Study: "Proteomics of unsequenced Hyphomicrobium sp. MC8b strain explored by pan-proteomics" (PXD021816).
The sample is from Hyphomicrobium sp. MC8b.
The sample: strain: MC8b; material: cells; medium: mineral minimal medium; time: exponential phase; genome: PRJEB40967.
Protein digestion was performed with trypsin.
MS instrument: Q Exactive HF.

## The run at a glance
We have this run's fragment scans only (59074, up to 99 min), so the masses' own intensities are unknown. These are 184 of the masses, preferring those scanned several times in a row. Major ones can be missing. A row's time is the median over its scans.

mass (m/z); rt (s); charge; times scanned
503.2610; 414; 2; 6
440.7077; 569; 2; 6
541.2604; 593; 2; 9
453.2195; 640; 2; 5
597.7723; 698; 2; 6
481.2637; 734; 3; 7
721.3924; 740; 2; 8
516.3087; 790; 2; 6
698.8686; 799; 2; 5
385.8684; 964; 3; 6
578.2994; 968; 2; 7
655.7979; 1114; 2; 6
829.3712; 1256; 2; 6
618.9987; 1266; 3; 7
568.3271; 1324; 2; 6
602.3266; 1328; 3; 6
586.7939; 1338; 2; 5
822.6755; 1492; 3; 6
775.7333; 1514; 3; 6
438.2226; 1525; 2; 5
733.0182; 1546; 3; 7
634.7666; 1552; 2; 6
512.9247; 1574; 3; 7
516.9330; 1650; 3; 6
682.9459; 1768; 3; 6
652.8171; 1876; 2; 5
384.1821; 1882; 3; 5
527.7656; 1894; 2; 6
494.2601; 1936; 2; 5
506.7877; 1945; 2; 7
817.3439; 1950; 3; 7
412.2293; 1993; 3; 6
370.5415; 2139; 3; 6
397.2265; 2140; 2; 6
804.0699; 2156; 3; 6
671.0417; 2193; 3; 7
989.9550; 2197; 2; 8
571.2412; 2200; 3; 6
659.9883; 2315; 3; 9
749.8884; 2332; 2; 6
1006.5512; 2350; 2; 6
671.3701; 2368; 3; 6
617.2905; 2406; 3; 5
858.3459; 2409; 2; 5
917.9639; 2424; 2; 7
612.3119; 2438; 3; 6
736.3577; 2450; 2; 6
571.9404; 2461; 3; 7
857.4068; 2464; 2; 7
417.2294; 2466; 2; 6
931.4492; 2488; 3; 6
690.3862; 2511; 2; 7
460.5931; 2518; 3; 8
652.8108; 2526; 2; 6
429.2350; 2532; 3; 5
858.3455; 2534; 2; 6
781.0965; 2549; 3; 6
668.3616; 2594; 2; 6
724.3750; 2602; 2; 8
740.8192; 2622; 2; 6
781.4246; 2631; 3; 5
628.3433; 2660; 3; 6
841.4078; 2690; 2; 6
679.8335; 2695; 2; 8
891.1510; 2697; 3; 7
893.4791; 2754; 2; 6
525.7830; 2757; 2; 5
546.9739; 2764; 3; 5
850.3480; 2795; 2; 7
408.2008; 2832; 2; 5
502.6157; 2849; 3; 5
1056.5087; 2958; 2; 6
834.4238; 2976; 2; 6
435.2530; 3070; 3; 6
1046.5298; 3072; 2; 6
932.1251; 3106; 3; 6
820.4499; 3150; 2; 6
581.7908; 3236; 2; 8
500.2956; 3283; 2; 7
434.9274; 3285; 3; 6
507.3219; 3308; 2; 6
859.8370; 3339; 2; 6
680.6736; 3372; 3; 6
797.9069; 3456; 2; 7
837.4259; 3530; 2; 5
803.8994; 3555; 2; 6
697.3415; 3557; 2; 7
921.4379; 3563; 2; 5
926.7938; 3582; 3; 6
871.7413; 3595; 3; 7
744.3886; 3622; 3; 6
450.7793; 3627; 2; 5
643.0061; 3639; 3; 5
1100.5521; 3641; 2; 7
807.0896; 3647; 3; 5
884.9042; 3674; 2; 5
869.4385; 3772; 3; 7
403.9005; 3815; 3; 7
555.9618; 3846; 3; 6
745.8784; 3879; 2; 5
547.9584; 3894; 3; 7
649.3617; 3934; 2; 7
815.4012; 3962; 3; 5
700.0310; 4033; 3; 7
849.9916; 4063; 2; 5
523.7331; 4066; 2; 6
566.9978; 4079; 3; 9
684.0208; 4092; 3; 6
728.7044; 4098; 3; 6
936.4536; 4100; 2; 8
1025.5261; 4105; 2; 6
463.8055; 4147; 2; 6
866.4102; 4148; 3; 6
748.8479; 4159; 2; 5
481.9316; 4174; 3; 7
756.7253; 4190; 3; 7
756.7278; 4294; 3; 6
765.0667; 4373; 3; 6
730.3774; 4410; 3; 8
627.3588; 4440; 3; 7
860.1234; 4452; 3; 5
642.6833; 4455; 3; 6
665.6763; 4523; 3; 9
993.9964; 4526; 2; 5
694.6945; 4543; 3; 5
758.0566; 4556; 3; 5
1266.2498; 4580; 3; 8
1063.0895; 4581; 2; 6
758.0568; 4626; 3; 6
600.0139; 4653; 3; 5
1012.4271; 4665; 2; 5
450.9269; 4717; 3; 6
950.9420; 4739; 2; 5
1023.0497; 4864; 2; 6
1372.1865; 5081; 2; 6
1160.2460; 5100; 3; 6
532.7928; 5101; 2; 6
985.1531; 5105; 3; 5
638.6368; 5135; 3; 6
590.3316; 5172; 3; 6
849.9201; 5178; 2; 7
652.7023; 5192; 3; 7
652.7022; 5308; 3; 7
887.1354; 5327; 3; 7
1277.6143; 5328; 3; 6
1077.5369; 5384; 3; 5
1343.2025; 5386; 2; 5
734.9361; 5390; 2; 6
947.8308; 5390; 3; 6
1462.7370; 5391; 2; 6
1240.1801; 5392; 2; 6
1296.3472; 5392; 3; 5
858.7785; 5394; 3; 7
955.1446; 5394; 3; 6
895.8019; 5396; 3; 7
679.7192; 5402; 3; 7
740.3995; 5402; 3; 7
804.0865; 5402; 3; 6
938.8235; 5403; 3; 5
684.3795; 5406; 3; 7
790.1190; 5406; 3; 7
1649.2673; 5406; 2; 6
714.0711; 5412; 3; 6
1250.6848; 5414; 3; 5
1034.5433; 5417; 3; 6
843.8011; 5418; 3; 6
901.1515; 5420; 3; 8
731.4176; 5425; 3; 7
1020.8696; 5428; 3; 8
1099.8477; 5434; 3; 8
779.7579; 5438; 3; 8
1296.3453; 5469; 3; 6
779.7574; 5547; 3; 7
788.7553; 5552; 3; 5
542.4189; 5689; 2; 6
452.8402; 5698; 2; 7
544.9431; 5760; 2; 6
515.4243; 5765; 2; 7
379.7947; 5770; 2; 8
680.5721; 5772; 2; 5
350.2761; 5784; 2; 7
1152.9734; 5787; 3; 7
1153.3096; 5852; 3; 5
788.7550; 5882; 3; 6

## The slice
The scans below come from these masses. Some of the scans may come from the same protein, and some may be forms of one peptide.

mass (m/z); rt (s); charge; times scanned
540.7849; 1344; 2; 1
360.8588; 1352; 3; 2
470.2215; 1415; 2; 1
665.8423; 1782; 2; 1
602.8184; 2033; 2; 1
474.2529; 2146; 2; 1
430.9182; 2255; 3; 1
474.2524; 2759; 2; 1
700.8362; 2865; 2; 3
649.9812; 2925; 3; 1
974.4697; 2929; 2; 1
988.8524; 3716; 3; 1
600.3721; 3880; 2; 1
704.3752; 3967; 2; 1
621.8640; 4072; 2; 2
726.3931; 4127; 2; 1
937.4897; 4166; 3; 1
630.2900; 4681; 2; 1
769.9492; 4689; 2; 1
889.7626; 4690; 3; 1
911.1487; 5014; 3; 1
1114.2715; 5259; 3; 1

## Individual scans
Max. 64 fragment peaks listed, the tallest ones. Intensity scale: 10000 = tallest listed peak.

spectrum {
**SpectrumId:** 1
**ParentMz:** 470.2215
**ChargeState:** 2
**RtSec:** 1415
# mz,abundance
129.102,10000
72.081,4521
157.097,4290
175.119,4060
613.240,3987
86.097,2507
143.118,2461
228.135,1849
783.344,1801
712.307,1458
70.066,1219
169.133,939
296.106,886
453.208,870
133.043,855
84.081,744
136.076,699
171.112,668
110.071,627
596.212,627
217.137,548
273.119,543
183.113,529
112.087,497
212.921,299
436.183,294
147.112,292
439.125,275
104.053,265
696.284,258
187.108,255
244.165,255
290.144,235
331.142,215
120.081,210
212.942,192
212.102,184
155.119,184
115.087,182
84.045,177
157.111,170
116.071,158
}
Likeliest peptide: unassigned

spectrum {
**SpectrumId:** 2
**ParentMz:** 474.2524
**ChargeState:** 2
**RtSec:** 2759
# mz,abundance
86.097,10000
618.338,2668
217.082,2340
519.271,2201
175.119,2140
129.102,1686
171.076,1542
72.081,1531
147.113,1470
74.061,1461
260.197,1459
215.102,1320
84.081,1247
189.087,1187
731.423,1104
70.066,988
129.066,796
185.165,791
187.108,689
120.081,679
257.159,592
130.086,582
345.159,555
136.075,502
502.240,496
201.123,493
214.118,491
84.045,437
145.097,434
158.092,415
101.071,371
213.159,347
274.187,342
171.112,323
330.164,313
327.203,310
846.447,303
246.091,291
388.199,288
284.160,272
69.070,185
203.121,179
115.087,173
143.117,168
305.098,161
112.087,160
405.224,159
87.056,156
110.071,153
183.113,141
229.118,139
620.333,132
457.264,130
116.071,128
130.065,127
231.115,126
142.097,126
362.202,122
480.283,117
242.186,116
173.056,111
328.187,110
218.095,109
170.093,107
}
Likeliest peptide: TDIVNMVR (confidence 0.99)
Fragment matches:
- imm V, 72.081
- a1, 74.061
- imm L/I, 86.097
- imm N, 87.056
- imm R-NH3, 112.087
- y1-NH3, 158.092
- y1, 175.119
- int(IV-CO), 185.165
- a2, 189.087
- int(DI-CO), 201.123
- int(MV-CO), 203.121
- int(IV), 213.159
- int(VN), 214.118
- b2, 217.082
- int(NM-CO), 218.095
- int(DI), 229.118
- int(MV), 231.115
- int(NM), 246.091
- y2-NH3, 257.159
- y2, 274.187
- int(IVN), 327.203
- int(DIV), 328.187
- b3, 330.164
- int(VNM), 345.159
- y3-NH3, 388.199
- y3, 405.224
- y4-NH3, 502.240
- y4, 519.271
- y5, 618.338
- y6, 731.423
- y7, 846.447

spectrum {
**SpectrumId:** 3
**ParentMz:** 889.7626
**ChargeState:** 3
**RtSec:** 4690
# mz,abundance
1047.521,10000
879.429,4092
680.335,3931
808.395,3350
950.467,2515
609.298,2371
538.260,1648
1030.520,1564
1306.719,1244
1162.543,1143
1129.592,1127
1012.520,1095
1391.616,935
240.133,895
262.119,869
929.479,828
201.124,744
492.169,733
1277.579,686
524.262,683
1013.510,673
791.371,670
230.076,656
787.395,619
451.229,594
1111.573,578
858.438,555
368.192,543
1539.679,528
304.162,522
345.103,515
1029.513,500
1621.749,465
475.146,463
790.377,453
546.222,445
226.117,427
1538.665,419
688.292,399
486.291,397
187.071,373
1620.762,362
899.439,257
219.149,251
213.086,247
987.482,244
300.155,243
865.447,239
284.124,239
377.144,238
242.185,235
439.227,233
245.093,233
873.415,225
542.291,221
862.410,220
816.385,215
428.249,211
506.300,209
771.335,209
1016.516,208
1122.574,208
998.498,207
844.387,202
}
Likeliest peptide: LKLGEMDAATVFNDDPAAQAASFER (confidence 0.99)
Fragment matches:
- int(GE), 187.071
- int(TV), 201.124
- int(DP), 213.086
- y3^2+, 226.117
- int(ND), 230.076
- int(PAA), 240.133
- b2, 242.185
- int(FN), 262.119
- int(DPA), 284.124
- int(LGE), 300.155
- y2, 304.162
- int(NDD), 345.103
- int(PAAQ), 368.192
- int(FND), 377.144
- int(KLGE), 428.249
- int(PAAQA), 439.227
- y3, 451.229
- int(FNDD), 492.169
- y10^2+, 524.262
- y4, 538.260
- y5, 609.298
- y6, 680.335
- b7, 787.395
- y7-H2O, 790.377
- y7-NH3, 791.371
- y7, 808.395
- b8, 858.438
- y8-NH3, 862.410
- y8, 879.429
- b9, 929.479
- y9, 950.467
- b10-H2O, 1012.520
- b10-NH3, 1013.510
- y10-H2O, 1029.513
- b10, 1030.520
- y10, 1047.521
- b11-H2O, 1111.573
- b11, 1129.592
- y11, 1162.543
- y12, 1277.579
- y13, 1391.616
- y14, 1538.665
- y14 isotope, 1539.679
- b15, 1620.762

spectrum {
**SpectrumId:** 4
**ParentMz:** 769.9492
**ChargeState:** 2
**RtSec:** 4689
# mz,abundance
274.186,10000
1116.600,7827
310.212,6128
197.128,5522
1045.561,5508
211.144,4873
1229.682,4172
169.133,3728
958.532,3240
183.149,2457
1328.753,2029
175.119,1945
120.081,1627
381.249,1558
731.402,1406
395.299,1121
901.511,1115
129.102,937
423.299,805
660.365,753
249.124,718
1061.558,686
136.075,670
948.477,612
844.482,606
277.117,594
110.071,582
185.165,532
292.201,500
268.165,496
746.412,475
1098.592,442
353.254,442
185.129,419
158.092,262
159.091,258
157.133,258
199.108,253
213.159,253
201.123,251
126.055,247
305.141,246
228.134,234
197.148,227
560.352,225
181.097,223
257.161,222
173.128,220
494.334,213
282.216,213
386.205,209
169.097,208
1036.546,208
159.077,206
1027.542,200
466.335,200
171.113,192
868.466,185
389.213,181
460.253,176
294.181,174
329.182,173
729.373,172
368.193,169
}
Likeliest peptide: IPVIASGGLASIADVR (confidence 0.99)
Fragment matches:
- int(IA-CO), 157.133
- y1-NH3, 158.092
- int(AS), 159.077
- int(PV-CO), 169.133
- int(GL), 171.113
- int(SI-CO), 173.128
- y1, 175.119
- a2, 183.149
- int(IA), 185.129
- int(VI-CO), 185.165
- int(PV), 197.128
- int(SI), 201.123
- b2, 211.144
- int(VI), 213.159
- int(GGL), 228.134
- y2-NH3, 257.161
- y2, 274.186
- a3, 282.216
- b3-H2O, 292.201
- b3, 310.212
- int(IASG), 329.182
- int(PVIA), 381.249
- y3, 389.213
- a4, 395.299
- b4, 423.299
- y4, 460.253
- a5, 466.335
- b5, 494.334
- y6, 660.365
- y7, 731.402
- y8, 844.482
- y9, 901.511
- y10, 958.532
- y11-H2O, 1027.542
- y11, 1045.561
- y12-H2O, 1098.592
- y12, 1116.600
- y13, 1229.682
- y14, 1328.753

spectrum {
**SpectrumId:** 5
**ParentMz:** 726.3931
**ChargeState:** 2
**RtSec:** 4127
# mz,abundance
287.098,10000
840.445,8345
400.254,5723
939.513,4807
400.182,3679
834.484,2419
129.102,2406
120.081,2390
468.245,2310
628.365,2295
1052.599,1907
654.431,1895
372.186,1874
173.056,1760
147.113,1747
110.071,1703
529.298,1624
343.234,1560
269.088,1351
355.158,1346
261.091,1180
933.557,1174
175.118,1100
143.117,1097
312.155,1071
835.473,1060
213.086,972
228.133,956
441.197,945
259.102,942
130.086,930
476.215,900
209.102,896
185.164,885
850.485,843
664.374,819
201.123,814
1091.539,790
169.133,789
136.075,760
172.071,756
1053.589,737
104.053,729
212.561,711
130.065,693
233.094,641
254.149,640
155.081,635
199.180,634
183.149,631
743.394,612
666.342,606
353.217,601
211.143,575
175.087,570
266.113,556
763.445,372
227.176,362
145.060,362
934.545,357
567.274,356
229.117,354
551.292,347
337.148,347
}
Likeliest peptide: DGNLIVPDVEGPVK (confidence 0.99)
Fragment matches:
- y1-H2O, 129.102
- y1-NH3, 130.086
- a2, 145.060
- y1, 147.113
- int(GP), 155.081
- int(GN), 172.071
- b2, 173.056
- int(LI-CO), 199.180
- int(VE-CO), 201.123
- int(PD), 213.086
- int(LI), 227.176
- int(NL), 228.133
- int(VE), 229.117
- int(GPV), 254.149
- a3, 259.102
- b3-H2O, 269.088
- b3, 287.098
- int(VPD), 312.155
- y3, 343.234
- a4, 372.186
- b4, 400.182
- y4, 400.254
- int(PDVE), 441.197
- y5, 529.298
- y6, 628.365
- y7, 743.394
- y8, 840.445
- y9, 939.513
- y10, 1052.599
- b11-H2O, 1091.539
Apparently also in the isolation window: MEEQVAVIFAGTR [z=2] - y1 175.118, b2 261.091, y5 551.292, y6 664.374, y7 763.445, y8 834.484, y9 933.557

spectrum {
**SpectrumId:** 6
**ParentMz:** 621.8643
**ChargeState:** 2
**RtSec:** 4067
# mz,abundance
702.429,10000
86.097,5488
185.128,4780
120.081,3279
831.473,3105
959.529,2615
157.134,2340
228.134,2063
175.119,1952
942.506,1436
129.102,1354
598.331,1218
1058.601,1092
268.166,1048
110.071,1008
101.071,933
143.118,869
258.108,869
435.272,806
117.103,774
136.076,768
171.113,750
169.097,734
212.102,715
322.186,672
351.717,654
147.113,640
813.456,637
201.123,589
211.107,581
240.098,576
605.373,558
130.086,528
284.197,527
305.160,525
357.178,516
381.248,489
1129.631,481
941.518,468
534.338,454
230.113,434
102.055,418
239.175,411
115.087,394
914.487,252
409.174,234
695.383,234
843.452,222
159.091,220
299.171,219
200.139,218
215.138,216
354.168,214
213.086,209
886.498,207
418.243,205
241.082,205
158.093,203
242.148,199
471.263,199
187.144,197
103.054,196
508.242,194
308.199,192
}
Likeliest peptide: LAVQEPAVLFR (confidence 0.99)
Fragment matches:
- imm L/I, 86.097
- imm Q, 101.071
- imm E, 102.055
- imm F, 120.081
- int(AV-CO), 143.118
- a2, 157.134
- y1-NH3, 158.093
- int(PA), 169.097
- int(AV), 171.113
- y1, 175.119
- b2, 185.128
- int(VQ-CO), 200.139
- int(VQ), 228.134
- int(QE-CO), 230.113
- int(QE-H2O), 240.098
- int(QE), 258.108
- int(PAV), 268.166
- b3, 284.197
- int(AVQ), 299.171
- y2-NH3, 305.160
- y2, 322.186
- y6^2+, 351.717
- int(VQE), 357.178
- int(PAVL), 381.248
- y3-NH3, 418.243
- y3, 435.272
- y8-H2O^2+, 471.263
- y4, 534.338
- y5, 605.373
- y6, 702.429
- y7-H2O, 813.456
- y7, 831.473
- y8-H2O, 941.518
- y8-NH3, 942.506
- y8, 959.529
- y9, 1058.601
- y10, 1129.631

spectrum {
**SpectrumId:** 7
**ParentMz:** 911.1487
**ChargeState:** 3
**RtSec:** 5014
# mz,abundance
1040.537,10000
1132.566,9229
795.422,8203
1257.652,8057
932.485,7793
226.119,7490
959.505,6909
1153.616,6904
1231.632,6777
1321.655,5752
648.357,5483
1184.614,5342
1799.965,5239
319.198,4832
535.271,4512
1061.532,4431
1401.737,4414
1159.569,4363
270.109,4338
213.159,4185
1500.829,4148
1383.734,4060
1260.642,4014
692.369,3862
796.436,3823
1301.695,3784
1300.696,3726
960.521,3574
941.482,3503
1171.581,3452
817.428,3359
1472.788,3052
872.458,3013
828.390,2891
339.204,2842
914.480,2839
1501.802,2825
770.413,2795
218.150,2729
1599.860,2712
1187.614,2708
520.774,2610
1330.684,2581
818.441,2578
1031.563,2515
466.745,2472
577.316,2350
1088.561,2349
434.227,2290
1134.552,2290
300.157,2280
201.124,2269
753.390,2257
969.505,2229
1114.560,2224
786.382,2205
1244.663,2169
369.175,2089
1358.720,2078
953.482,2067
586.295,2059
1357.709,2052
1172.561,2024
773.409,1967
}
Likeliest peptide: IVQ[+0.9840]GLQREDLFTVVAEHFLTDTAK (confidence 0.50); else IVQGLQ[+0.9840]REDLFTVVAEHFLTDTAK (confidence 0.45)
Fragment matches (best match):
- y2-NH3, 201.124
- b2, 213.159
- y2, 218.150
- int(Q[+0.9840]GL), 300.157
- y3, 319.198
- y4, 434.227
- y8^2+, 466.745
- b9^2+, 520.774
- y5, 535.271
- b10^2+, 577.316
- y6, 648.357
- b12-H2O^2+, 692.369
- y7, 795.422
- y8-H2O, 914.480
- y8, 932.485
- b9, 1040.537
- y9, 1061.532
- y10-H2O, 1114.560
- y10, 1132.566
- b10, 1153.616
- y11, 1231.632
- b22^2+, 1257.652
- b11, 1300.696
- b11 isotope, 1301.695
- y12, 1330.684
- b12-H2O, 1383.734
- b12, 1401.737
- b13, 1500.829
- b14, 1599.860
- b16, 1799.965

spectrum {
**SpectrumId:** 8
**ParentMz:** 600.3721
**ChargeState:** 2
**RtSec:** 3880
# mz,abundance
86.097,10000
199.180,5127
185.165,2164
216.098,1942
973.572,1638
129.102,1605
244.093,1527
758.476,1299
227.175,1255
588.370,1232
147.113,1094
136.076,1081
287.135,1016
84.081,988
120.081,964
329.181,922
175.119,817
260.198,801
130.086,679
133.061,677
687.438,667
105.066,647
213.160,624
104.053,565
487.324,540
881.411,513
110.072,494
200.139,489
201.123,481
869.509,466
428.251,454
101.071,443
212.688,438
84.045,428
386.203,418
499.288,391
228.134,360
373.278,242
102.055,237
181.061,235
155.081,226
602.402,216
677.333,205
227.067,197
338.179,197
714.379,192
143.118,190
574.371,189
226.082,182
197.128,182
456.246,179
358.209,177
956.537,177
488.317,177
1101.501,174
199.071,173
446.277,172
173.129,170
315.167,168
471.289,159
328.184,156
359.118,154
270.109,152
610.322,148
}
Likeliest peptide: LISQAVTNLIK (confidence 0.99)
Fragment matches:
- imm Q-NH3, 84.045
- imm K-NH3, 84.081
- imm L/I, 86.097
- imm Q, 101.071
- y1-H2O, 129.102
- y1-NH3, 130.086
- y1, 147.113
- int(IS-CO), 173.129
- a2, 199.180
- int(NL-CO), 200.139
- int(IS), 201.123
- int(SQ), 216.098
- b2, 227.175
- int(NL), 228.134
- y2, 260.198
- int(SQA), 287.135
- int(VTN), 315.167
- int(ISQ), 329.181
- y3, 373.278
- int(SQAV), 386.203
- int(VTNL), 428.251
- y4, 487.324
- y5, 588.370
- y6, 687.438
- y7, 758.476
- y8-NH3, 869.509
- y9-NH3, 956.537
- y9, 973.572
Apparently also in the isolation window: LVDQIGGEDEAVKWLK [z=3] - b2 213.160, b3 328.184, y3 446.277, b4 456.246, y4 574.371

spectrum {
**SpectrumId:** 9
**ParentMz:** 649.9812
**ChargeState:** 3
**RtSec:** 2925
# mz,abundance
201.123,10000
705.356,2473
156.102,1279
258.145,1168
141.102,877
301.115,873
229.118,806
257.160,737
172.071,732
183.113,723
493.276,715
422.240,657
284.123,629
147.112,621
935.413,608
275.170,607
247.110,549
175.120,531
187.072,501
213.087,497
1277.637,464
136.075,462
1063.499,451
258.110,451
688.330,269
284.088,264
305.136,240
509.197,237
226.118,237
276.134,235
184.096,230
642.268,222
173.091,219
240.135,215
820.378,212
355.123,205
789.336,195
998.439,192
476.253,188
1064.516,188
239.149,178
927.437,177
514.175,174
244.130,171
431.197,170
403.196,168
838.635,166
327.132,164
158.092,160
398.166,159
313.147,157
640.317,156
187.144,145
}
Likeliest peptide: DINGEAATLKDDPDAFQK (confidence 0.99)
Fragment matches:
- y1, 147.112
- int(NG), 172.071
- int(AT), 173.091
- int(GE), 187.072
- a2, 201.123
- int(DP), 213.087
- b2, 229.118
- int(KD), 244.130
- y2-H2O, 257.160
- int(GEA), 258.110
- y2-NH3, 258.145
- y2, 275.170
- int(FQ), 276.134
- int(PDA), 284.123
- int(NGE), 301.115
- y3, 422.240
- y4-NH3, 476.253
- y4, 493.276
- y6-NH3, 688.330
- y6, 705.356
- y7, 820.378
- y8, 935.413
- y9, 1063.499
- y11, 1277.637

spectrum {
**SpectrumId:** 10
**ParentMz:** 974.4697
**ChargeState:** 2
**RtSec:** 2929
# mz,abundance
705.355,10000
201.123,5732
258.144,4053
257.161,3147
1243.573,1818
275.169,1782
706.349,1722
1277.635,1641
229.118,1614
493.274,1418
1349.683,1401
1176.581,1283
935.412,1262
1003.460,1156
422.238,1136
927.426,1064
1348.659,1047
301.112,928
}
The same neutral mass as scan 9, at another charge and at about the same time. Shared peaks include that scan's b2, y2, y3, y4, y6, y8 and y11.
Likeliest peptide: DINGEAATLKDDPDAFQK (confidence 0.99)
Fragment matches:
- a2, 201.123
- b2, 229.118
- y2-H2O, 257.161
- y2-NH3, 258.144
- y2, 275.169
- int(NGE), 301.112
- y3, 422.238
- y4, 493.274
- y6, 705.355
- y8, 935.412
- y10, 1176.581
- b12, 1243.573
- y11, 1277.635
- y12, 1348.659

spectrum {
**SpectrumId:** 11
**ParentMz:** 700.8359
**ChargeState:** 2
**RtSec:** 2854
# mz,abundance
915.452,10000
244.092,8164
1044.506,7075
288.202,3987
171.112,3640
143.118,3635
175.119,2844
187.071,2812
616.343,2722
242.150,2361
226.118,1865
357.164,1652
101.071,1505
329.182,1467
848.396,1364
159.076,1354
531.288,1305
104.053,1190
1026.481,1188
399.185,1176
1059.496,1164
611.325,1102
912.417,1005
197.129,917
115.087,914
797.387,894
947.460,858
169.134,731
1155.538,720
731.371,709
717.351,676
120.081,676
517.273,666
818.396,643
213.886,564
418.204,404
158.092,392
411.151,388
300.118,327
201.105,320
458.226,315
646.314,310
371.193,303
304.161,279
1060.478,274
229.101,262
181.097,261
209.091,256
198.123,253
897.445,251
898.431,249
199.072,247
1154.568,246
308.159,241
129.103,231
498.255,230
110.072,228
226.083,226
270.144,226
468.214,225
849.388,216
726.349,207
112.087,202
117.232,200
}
Likeliest peptide: MPQPVMADQDLR (confidence 0.99)
Fragment matches:
- imm Q, 101.071
- imm M, 104.053
- imm R-NH3, 112.087
- y1-NH3, 158.092
- y1, 175.119
- a2, 201.105
- b2, 229.101
- y2, 288.202
- y4, 531.288
- y5, 646.314
- y6, 717.351
- y7, 848.396
- y8, 947.460
- y9, 1044.506
- y10-H2O, 1154.568
- y10-NH3, 1155.538

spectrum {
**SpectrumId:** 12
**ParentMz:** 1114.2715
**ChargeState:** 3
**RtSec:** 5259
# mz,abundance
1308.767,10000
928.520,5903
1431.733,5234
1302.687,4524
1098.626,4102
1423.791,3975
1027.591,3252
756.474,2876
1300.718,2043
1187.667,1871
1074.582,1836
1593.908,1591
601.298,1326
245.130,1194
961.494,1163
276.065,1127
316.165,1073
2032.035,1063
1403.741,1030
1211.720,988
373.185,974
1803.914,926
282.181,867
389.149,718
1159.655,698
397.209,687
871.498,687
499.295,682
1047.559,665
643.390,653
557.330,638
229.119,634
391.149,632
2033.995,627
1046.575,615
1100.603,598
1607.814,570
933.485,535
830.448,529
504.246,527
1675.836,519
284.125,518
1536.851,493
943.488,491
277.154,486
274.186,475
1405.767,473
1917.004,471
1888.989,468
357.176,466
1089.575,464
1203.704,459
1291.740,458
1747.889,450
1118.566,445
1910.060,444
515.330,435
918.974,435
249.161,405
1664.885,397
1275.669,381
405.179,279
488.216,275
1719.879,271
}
Likeliest peptide: ALASRPSFMLLDEPFAGIDPIAVGDIQQLVR selected as M+1 (confidence 0.99)
Fragment matches:
- int(LD), 229.119
- int(ML), 245.130
- y2, 274.186
- int(PIA), 282.181
- int(PFA), 316.165
- int(DIQ), 357.176
- int(PFAG), 373.185
- int(DPIA), 397.209
- b5, 499.295
- y4, 515.330
- int(PFAGID), 601.298
- y5, 643.390
- y6, 756.474
- b8, 830.448
- y7, 871.498
- y8, 928.520
- b9-H2O, 943.488
- b9, 961.494
- y9, 1027.591
- b10, 1074.582
- y10, 1098.626
- b11, 1187.667
- y11, 1211.720
- y12-NH3, 1291.740
- b12, 1302.687
- y12, 1308.767
- a13, 1403.741
- y13-H2O, 1405.767
- y13, 1423.791
- b13, 1431.733
- y15, 1593.908
- b15, 1675.836
- b17, 1803.914
- b18, 1917.004
- b19, 2032.035

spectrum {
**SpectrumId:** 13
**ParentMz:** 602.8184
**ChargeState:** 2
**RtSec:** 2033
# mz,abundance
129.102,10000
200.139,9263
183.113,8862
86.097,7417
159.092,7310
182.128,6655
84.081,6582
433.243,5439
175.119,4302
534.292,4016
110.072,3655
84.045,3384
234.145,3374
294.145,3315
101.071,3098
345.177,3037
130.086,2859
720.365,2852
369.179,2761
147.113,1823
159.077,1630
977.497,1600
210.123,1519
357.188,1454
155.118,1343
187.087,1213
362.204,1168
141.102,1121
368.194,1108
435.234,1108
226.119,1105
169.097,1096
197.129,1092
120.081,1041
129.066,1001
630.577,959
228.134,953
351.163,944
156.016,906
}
Likeliest peptide: QVTGVWTAQSK (confidence 0.99)
Fragment matches:
- imm Q-NH3, 84.045
- imm K-NH3, 84.081
- a1, 101.071
- y1-H2O, 129.102
- y1-NH3, 130.086
- y1, 147.113
- int(TG), 159.077
- imm W, 159.092
- a2, 200.139
- b2-H2O, 210.123
- b2, 228.134
- y2, 234.145
- y3-NH3, 345.177
- y3, 362.204
- b4-H2O, 368.194
- b4-NH3, 369.179
- y4, 433.243
- y5, 534.292
- y6, 720.365
- y9, 977.497

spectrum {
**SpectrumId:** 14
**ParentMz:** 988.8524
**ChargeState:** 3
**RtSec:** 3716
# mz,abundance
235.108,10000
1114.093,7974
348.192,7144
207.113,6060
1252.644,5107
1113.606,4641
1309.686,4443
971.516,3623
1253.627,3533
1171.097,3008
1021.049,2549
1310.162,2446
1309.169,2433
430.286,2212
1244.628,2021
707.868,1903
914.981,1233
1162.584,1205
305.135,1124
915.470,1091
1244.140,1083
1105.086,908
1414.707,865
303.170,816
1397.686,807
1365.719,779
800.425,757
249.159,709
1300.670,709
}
Likeliest peptide: AYIIYDGQVLTQGKPSEIISNEDVRR (confidence 0.90)
Fragment matches:
- a2, 207.113
- b2, 235.108
- b3, 348.192
- y3, 430.286
- y12^2+, 707.868
- y14^2+, 800.425
- y16^2+, 914.981
- y17^2+, 971.516
- y18^2+, 1021.049
- y20-NH3^2+, 1105.086
- y20^2+, 1113.606
- y21-NH3^2+, 1162.584
- y21^2+, 1171.097
- y22-NH3^2+, 1244.140
- y22^2+, 1252.644
- y11-NH3, 1300.670
- y23^2+, 1309.169
- b12, 1365.719
- y12-NH3, 1397.686
- y12, 1414.707

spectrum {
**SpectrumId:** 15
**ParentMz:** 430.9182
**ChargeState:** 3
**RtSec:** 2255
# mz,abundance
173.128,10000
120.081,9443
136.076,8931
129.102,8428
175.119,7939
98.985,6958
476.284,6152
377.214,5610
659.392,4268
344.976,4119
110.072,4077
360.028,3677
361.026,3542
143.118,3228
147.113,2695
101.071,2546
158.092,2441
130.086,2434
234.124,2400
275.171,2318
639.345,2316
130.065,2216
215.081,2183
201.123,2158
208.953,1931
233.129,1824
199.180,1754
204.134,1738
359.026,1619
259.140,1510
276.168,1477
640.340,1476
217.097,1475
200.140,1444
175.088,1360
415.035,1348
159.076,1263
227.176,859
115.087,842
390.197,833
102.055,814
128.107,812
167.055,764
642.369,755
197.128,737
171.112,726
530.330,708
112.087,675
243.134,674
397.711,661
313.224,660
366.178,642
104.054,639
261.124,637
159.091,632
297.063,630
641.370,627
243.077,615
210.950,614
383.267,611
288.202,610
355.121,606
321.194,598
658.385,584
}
Likeliest peptide: AKLLEPYVTTR (confidence 0.99)
Fragment matches:
- imm E, 102.055
- imm R-NH3, 112.087
- imm Y, 136.076
- y1-NH3, 158.092
- y1, 175.119
- b2, 200.140
- y2-NH3, 259.140
- y2, 276.168
- b3, 313.224
- y3, 377.214
- y4, 476.284
- y5, 639.345

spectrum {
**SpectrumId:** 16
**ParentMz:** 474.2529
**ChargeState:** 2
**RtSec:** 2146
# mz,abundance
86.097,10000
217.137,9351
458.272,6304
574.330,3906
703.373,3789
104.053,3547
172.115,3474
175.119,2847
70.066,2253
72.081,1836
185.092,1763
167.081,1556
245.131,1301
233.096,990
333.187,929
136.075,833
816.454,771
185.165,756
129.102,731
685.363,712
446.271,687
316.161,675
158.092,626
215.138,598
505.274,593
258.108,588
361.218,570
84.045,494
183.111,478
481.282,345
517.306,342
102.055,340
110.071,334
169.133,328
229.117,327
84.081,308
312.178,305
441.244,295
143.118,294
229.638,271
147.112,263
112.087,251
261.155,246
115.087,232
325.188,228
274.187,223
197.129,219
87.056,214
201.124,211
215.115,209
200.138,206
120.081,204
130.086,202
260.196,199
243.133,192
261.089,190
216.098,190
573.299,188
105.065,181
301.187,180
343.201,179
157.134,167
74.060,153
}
Likeliest peptide: MLEGAITGR (confidence 0.99)
Fragment matches:
- imm T, 74.060
- imm E-H2O, 84.045
- imm L/I, 86.097
- imm E, 102.055
- imm M, 104.053
- imm R-NH3, 112.087
- y1-NH3, 158.092
- y1, 175.119
- int(IT-H2O), 197.129
- y2-NH3, 215.115
- int(IT), 215.138
- a2, 217.137
- int(LE), 243.133
- b2, 245.131
- int(EGA), 258.108
- y3-NH3, 316.161
- y3, 333.187
- y4, 446.271
- y5, 517.306
- y6, 574.330
- y7-H2O, 685.363
- y7, 703.373
- y8, 816.454

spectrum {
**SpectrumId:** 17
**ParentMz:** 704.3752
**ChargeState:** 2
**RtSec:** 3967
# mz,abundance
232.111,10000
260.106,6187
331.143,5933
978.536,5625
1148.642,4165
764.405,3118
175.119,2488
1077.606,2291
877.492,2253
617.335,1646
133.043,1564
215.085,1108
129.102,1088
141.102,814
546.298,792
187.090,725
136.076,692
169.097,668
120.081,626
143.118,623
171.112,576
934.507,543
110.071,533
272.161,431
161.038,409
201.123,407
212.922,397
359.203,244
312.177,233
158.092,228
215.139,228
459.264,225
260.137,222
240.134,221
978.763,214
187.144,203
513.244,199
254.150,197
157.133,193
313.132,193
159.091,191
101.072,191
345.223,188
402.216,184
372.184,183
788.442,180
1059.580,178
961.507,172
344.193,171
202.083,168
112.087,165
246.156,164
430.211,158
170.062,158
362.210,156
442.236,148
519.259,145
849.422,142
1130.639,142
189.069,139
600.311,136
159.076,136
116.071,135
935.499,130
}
Likeliest peptide: C[+57.0215]VAVTLFASNVAR (confidence 0.99)
Fragment matches:
- imm R-NH3, 112.087
- imm F, 120.081
- a1, 133.043
- int(VA-CO), 143.118
- y1-NH3, 158.092
- int(AS), 159.076
- int(VA), 171.112
- y1, 175.119
- int(TL-CO), 187.144
- int(VT), 201.123
- int(SN), 202.083
- int(TL), 215.139
- a2, 232.111
- y2, 246.156
- int(AVT-H2O), 254.150
- b2, 260.106
- int(AVT), 272.161
- b3-H2O, 313.132
- b3, 331.143
- y3, 345.223
- int(ASNV), 372.184
- a4, 402.216
- b4, 430.211
- y4-NH3, 442.236
- y4, 459.264
- b5-H2O, 513.244
- y5, 546.298
- y6-NH3, 600.311
- y6, 617.335
- y7, 764.405
- y8, 877.492
- y9-NH3, 961.507
- y9, 978.536
- y10, 1077.606
- y11-H2O, 1130.639
- y11, 1148.642

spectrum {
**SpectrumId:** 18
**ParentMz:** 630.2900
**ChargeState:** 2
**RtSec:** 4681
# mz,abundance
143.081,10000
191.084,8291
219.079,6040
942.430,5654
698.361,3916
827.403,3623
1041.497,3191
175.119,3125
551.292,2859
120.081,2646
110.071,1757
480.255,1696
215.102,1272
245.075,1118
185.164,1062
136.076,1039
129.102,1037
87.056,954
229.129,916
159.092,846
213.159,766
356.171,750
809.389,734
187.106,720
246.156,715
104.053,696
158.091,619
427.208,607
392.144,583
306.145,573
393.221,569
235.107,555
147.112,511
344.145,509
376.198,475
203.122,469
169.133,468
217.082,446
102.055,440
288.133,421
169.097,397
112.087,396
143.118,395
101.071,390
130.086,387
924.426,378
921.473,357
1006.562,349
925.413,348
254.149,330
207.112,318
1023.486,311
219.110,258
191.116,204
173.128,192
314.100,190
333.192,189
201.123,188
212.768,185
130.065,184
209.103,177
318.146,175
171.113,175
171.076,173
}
Likeliest peptide: SMVDEFASFAR (confidence 0.99)
Fragment matches:
- imm E, 102.055
- imm M, 104.053
- imm R-NH3, 112.087
- imm F, 120.081
- y1-NH3, 158.091
- y1, 175.119
- int(VD-CO), 187.106
- a2, 191.084
- int(FA-CO), 191.116
- int(SF-CO), 207.112
- int(VD), 215.102
- int(DE-CO), 217.082
- b2, 219.079
- int(FA), 219.110
- y2-NH3, 229.129
- int(SF), 235.107
- int(DE), 245.075
- y2, 246.156
- int(FAS-H2O), 288.133
- int(FAS), 306.145
- b3, 318.146
- int(VDE), 344.145
- y3-NH3, 376.198
- int(DEF), 392.144
- y3, 393.221
- y4, 480.255
- y5, 551.292
- y6, 698.361
- y7-H2O, 809.389
- y7, 827.403
- y8-H2O, 924.426
- y8, 942.430
- y9-H2O, 1023.486
- y9, 1041.497

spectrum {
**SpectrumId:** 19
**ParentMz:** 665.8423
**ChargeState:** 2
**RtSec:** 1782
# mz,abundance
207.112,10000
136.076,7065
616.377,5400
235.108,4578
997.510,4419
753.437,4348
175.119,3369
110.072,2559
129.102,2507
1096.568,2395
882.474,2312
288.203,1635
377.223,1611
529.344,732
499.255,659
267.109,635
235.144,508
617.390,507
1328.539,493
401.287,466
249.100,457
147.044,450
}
Likeliest peptide: AYVDEHSQIIR (confidence 0.99)
Fragment matches:
- imm H, 110.072
- imm Y, 136.076
- y1, 175.119
- a2, 207.112
- b2, 235.108
- int(EH-H2O), 249.100
- int(EH), 267.109
- y2, 288.203
- y6^2+, 377.223
- y3, 401.287
- y8^2+, 499.255
- y4, 529.344
- y5, 616.377
- y6, 753.437
- y7, 882.474
- y8, 997.510
- y9, 1096.568

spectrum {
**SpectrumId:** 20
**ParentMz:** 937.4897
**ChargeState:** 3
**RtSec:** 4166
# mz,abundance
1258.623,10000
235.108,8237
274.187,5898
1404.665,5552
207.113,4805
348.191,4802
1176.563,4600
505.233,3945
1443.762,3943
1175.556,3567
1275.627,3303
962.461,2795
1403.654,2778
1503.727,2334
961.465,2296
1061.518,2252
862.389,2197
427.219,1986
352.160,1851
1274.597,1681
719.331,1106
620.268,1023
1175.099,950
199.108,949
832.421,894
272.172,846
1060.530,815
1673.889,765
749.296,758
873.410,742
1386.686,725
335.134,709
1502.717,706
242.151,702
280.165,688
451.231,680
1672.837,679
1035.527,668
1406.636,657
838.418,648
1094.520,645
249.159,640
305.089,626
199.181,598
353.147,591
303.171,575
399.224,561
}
Likeliest peptide: AYIIYDGQVLTQGKPSEIISNEDVR selected as M+2 (confidence 0.90)
Fragment matches:
- a2, 207.113
- b2, 235.108
- y2, 274.187
- b3, 348.191
- int(PSEI), 427.219
- y6, 719.331
- y7, 832.421
- y19^2+, 1035.527
- y11, 1258.623
- y13, 1443.762
- y15, 1672.837

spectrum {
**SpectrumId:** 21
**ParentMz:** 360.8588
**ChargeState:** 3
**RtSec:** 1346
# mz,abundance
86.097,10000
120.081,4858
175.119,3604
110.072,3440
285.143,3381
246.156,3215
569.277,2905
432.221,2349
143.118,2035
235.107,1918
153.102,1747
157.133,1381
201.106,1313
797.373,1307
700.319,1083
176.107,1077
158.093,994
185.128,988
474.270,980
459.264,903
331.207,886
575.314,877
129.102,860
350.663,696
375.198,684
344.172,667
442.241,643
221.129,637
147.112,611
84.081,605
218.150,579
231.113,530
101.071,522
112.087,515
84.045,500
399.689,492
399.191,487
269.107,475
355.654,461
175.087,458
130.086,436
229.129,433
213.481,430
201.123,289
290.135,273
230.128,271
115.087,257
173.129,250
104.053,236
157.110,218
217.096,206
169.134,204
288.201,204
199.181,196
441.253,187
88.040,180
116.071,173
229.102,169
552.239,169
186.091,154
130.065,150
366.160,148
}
Likeliest peptide: IAVPMHGEAR (confidence 0.50); else LAVPMHGEAR (confidence 0.50)
Fragment matches (best match):
- imm E-H2O, 84.045
- imm L/I, 86.097
- imm M, 104.053
- imm H, 110.072
- imm R-NH3, 112.087
- y1-H2O, 157.110
- a2, 157.133
- y1-NH3, 158.093
- y1, 175.119
- b2, 185.128
- int(PM-CO), 201.106
- int(PM), 229.102
- y2-NH3, 229.129
- y2, 246.156
- int(MH), 269.107
- y5^2+, 285.143
- y6^2+, 350.663
- int(PMH), 366.160
- y3, 375.198
- y7^2+, 399.191
- y7^2+ isotope, 399.689
- y4, 432.221
- y5, 569.277
- y6, 700.319
- y7, 797.373

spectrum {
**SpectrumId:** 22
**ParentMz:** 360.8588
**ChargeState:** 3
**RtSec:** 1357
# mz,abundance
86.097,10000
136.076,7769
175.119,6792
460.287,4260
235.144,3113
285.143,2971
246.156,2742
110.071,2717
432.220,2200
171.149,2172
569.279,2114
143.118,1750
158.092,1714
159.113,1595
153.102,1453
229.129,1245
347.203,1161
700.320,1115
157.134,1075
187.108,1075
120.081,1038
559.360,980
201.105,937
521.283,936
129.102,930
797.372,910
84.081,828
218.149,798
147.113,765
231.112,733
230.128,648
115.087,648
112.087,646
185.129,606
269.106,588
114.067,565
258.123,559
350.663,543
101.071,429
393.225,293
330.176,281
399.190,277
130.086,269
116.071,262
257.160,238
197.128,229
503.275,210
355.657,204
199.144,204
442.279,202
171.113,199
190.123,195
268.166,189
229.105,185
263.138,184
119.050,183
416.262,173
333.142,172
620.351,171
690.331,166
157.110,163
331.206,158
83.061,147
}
Likeliest peptide: IAVPMHGEAR (confidence 0.50); else LAVPMHGEAR (confidence 0.50)
Fragment matches (best match):
- imm L/I, 86.097
- imm H, 110.071
- imm R-NH3, 112.087
- int(AV-CO), 143.118
- y1-H2O, 157.110
- a2, 157.134
- y1-NH3, 158.092
- int(AV), 171.113
- y1, 175.119
- b2, 185.129
- int(VP), 197.128
- y2-NH3, 229.129
- y2, 246.156
- int(AVP), 268.166
- int(MH), 269.106
- y5^2+, 285.143
- y6^2+, 350.663
- y7^2+, 399.190
- y4, 432.220
- y5, 569.279
- y6, 700.320
- y7, 797.372

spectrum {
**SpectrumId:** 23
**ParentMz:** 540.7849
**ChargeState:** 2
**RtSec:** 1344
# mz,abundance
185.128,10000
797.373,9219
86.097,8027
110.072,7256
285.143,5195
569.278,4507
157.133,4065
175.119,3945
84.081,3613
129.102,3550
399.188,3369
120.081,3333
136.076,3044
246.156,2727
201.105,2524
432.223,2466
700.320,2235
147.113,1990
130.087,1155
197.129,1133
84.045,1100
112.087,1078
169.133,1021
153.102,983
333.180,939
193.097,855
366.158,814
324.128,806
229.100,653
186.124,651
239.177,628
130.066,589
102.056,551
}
Likeliest peptide: IAVPMHGEAR (confidence 0.50); else LAVPMHGEAR (confidence 0.50)
Fragment matches (best match):
- imm E-H2O, 84.045
- imm L/I, 86.097
- imm E, 102.056
- imm H, 110.072
- imm R-NH3, 112.087
- a2, 157.133
- int(VP-CO), 169.133
- y1, 175.119
- b2, 185.128
- int(VP), 197.129
- int(PM-CO), 201.105
- int(PM), 229.100
- y2, 246.156
- y5^2+, 285.143
- int(HGE), 324.128
- int(PMH), 366.158
- y7^2+, 399.188
- y4, 432.223
- y5, 569.278
- y6, 700.320
- y7, 797.373

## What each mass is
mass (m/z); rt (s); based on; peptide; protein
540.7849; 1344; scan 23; IAVPMHGEAR (I or L uncertain); RNA-metabolising metallo-beta-lactamase (N0B5I8)
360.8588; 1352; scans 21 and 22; IAVPMHGEAR (I or L uncertain); RNA-metabolising metallo-beta-lactamase (N0B5I8)
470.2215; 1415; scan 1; unknown; -
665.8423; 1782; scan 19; AYVDEHSQIIR; histidine kinase (A0A1I7NWK1)
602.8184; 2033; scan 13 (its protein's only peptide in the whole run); QVTGVWTAQSK; Uncharacterized protein (A0A1I7N3G4) (rests on one peptide)
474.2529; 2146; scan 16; MLEGAITGR; hisA
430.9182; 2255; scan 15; AKLLEPYVTTR; histidine kinase (A0A1I7NWK1)
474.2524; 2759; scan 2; TDIVNMVR; histidine kinase (A0A1I7NWK1)
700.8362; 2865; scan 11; MPQPVMADQDLR; a variant or close relative of histidine kinase (A0A1I7NWK1)
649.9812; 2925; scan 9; DINGEAATLKDDPDAFQK; histidine kinase (A0A1I7NWK1)
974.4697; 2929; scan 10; DINGEAATLKDDPDAFQK; histidine kinase (A0A1I7NWK1)
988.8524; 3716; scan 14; AYIIYDGQVLTQGKPSEIISNEDVRR; Lipopolysaccharide export system ATP-binding protein LptB (A0A1I7MUF7)
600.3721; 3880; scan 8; LISQAVTNLIK; histidine kinase (A0A1I7NWK1)
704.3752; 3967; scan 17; C[+57.0215]VAVTLFASNVAR; RNA-metabolising metallo-beta-lactamase (N0B5I8)
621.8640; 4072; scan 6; LAVQEPAVLFR; histidine kinase (A0A1I7NWK1)
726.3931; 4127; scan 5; DGNLIVPDVEGPVK; RNA-metabolising metallo-beta-lactamase (N0B5I8)
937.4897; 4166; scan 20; AYIIYDGQVLTQGKPSEIISNEDVR selected as M+2; Lipopolysaccharide export system ATP-binding protein LptB (A0A1I7MUF7)
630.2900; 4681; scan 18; SMVDEFASFAR; histidine kinase (A0A1I7NWK1)
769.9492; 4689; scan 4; IPVIASGGLASIADVR; hisA
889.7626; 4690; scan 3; LKLGEMDAATVFNDDPAAQAASFER; hisA
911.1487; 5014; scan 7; IVQ[+0.9840]GLQREDLFTVVAEHFLTDTAK (site uncertain); -
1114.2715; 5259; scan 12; ALASRPSFMLLDEPFAGIDPIAVGDIQQLVR selected as M+1; Lipopolysaccharide export system ATP-binding protein LptB (A0A1I7MUF7)

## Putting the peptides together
- Scans 2, 6, 8, 9, 10, 11, 15, 18 and 19: 8 peptides of histidine kinase (SAMN04488557_4016, A0A1I7NWK1, Hyphomicrobium facile) or of its close relatives.
- Scans 3, 4 and 16: 3 peptides of 1-(5-phosphoribosyl)-5-[(5-phosphoribosylamino)methylideneamino] imidazole-4-carboxamide isomerase (hisA, A0A1I7NT73, Hyphomicrobium facile). These scans cover residues 42-66, 216-231 and 240-248 of its 267 residues.
- Scans 5, 17, 21, 22 and 23: 3 peptides of RNA-metabolising metallo-beta-lactamase (HYPDE_28918, N0B5I8, Hyphomicrobium denitrificans). These scans cover residues 240-252, 399-408 and 455-468 of its 571 residues.
- Scans 12, 14 and 20: 3 peptides of Lipopolysaccharide export system ATP-binding protein LptB (SAMN04488557_0276, A0A1I7MUF7, Hyphomicrobium facile). These scans cover residues 194-224 and 250-275 of its 286 residues.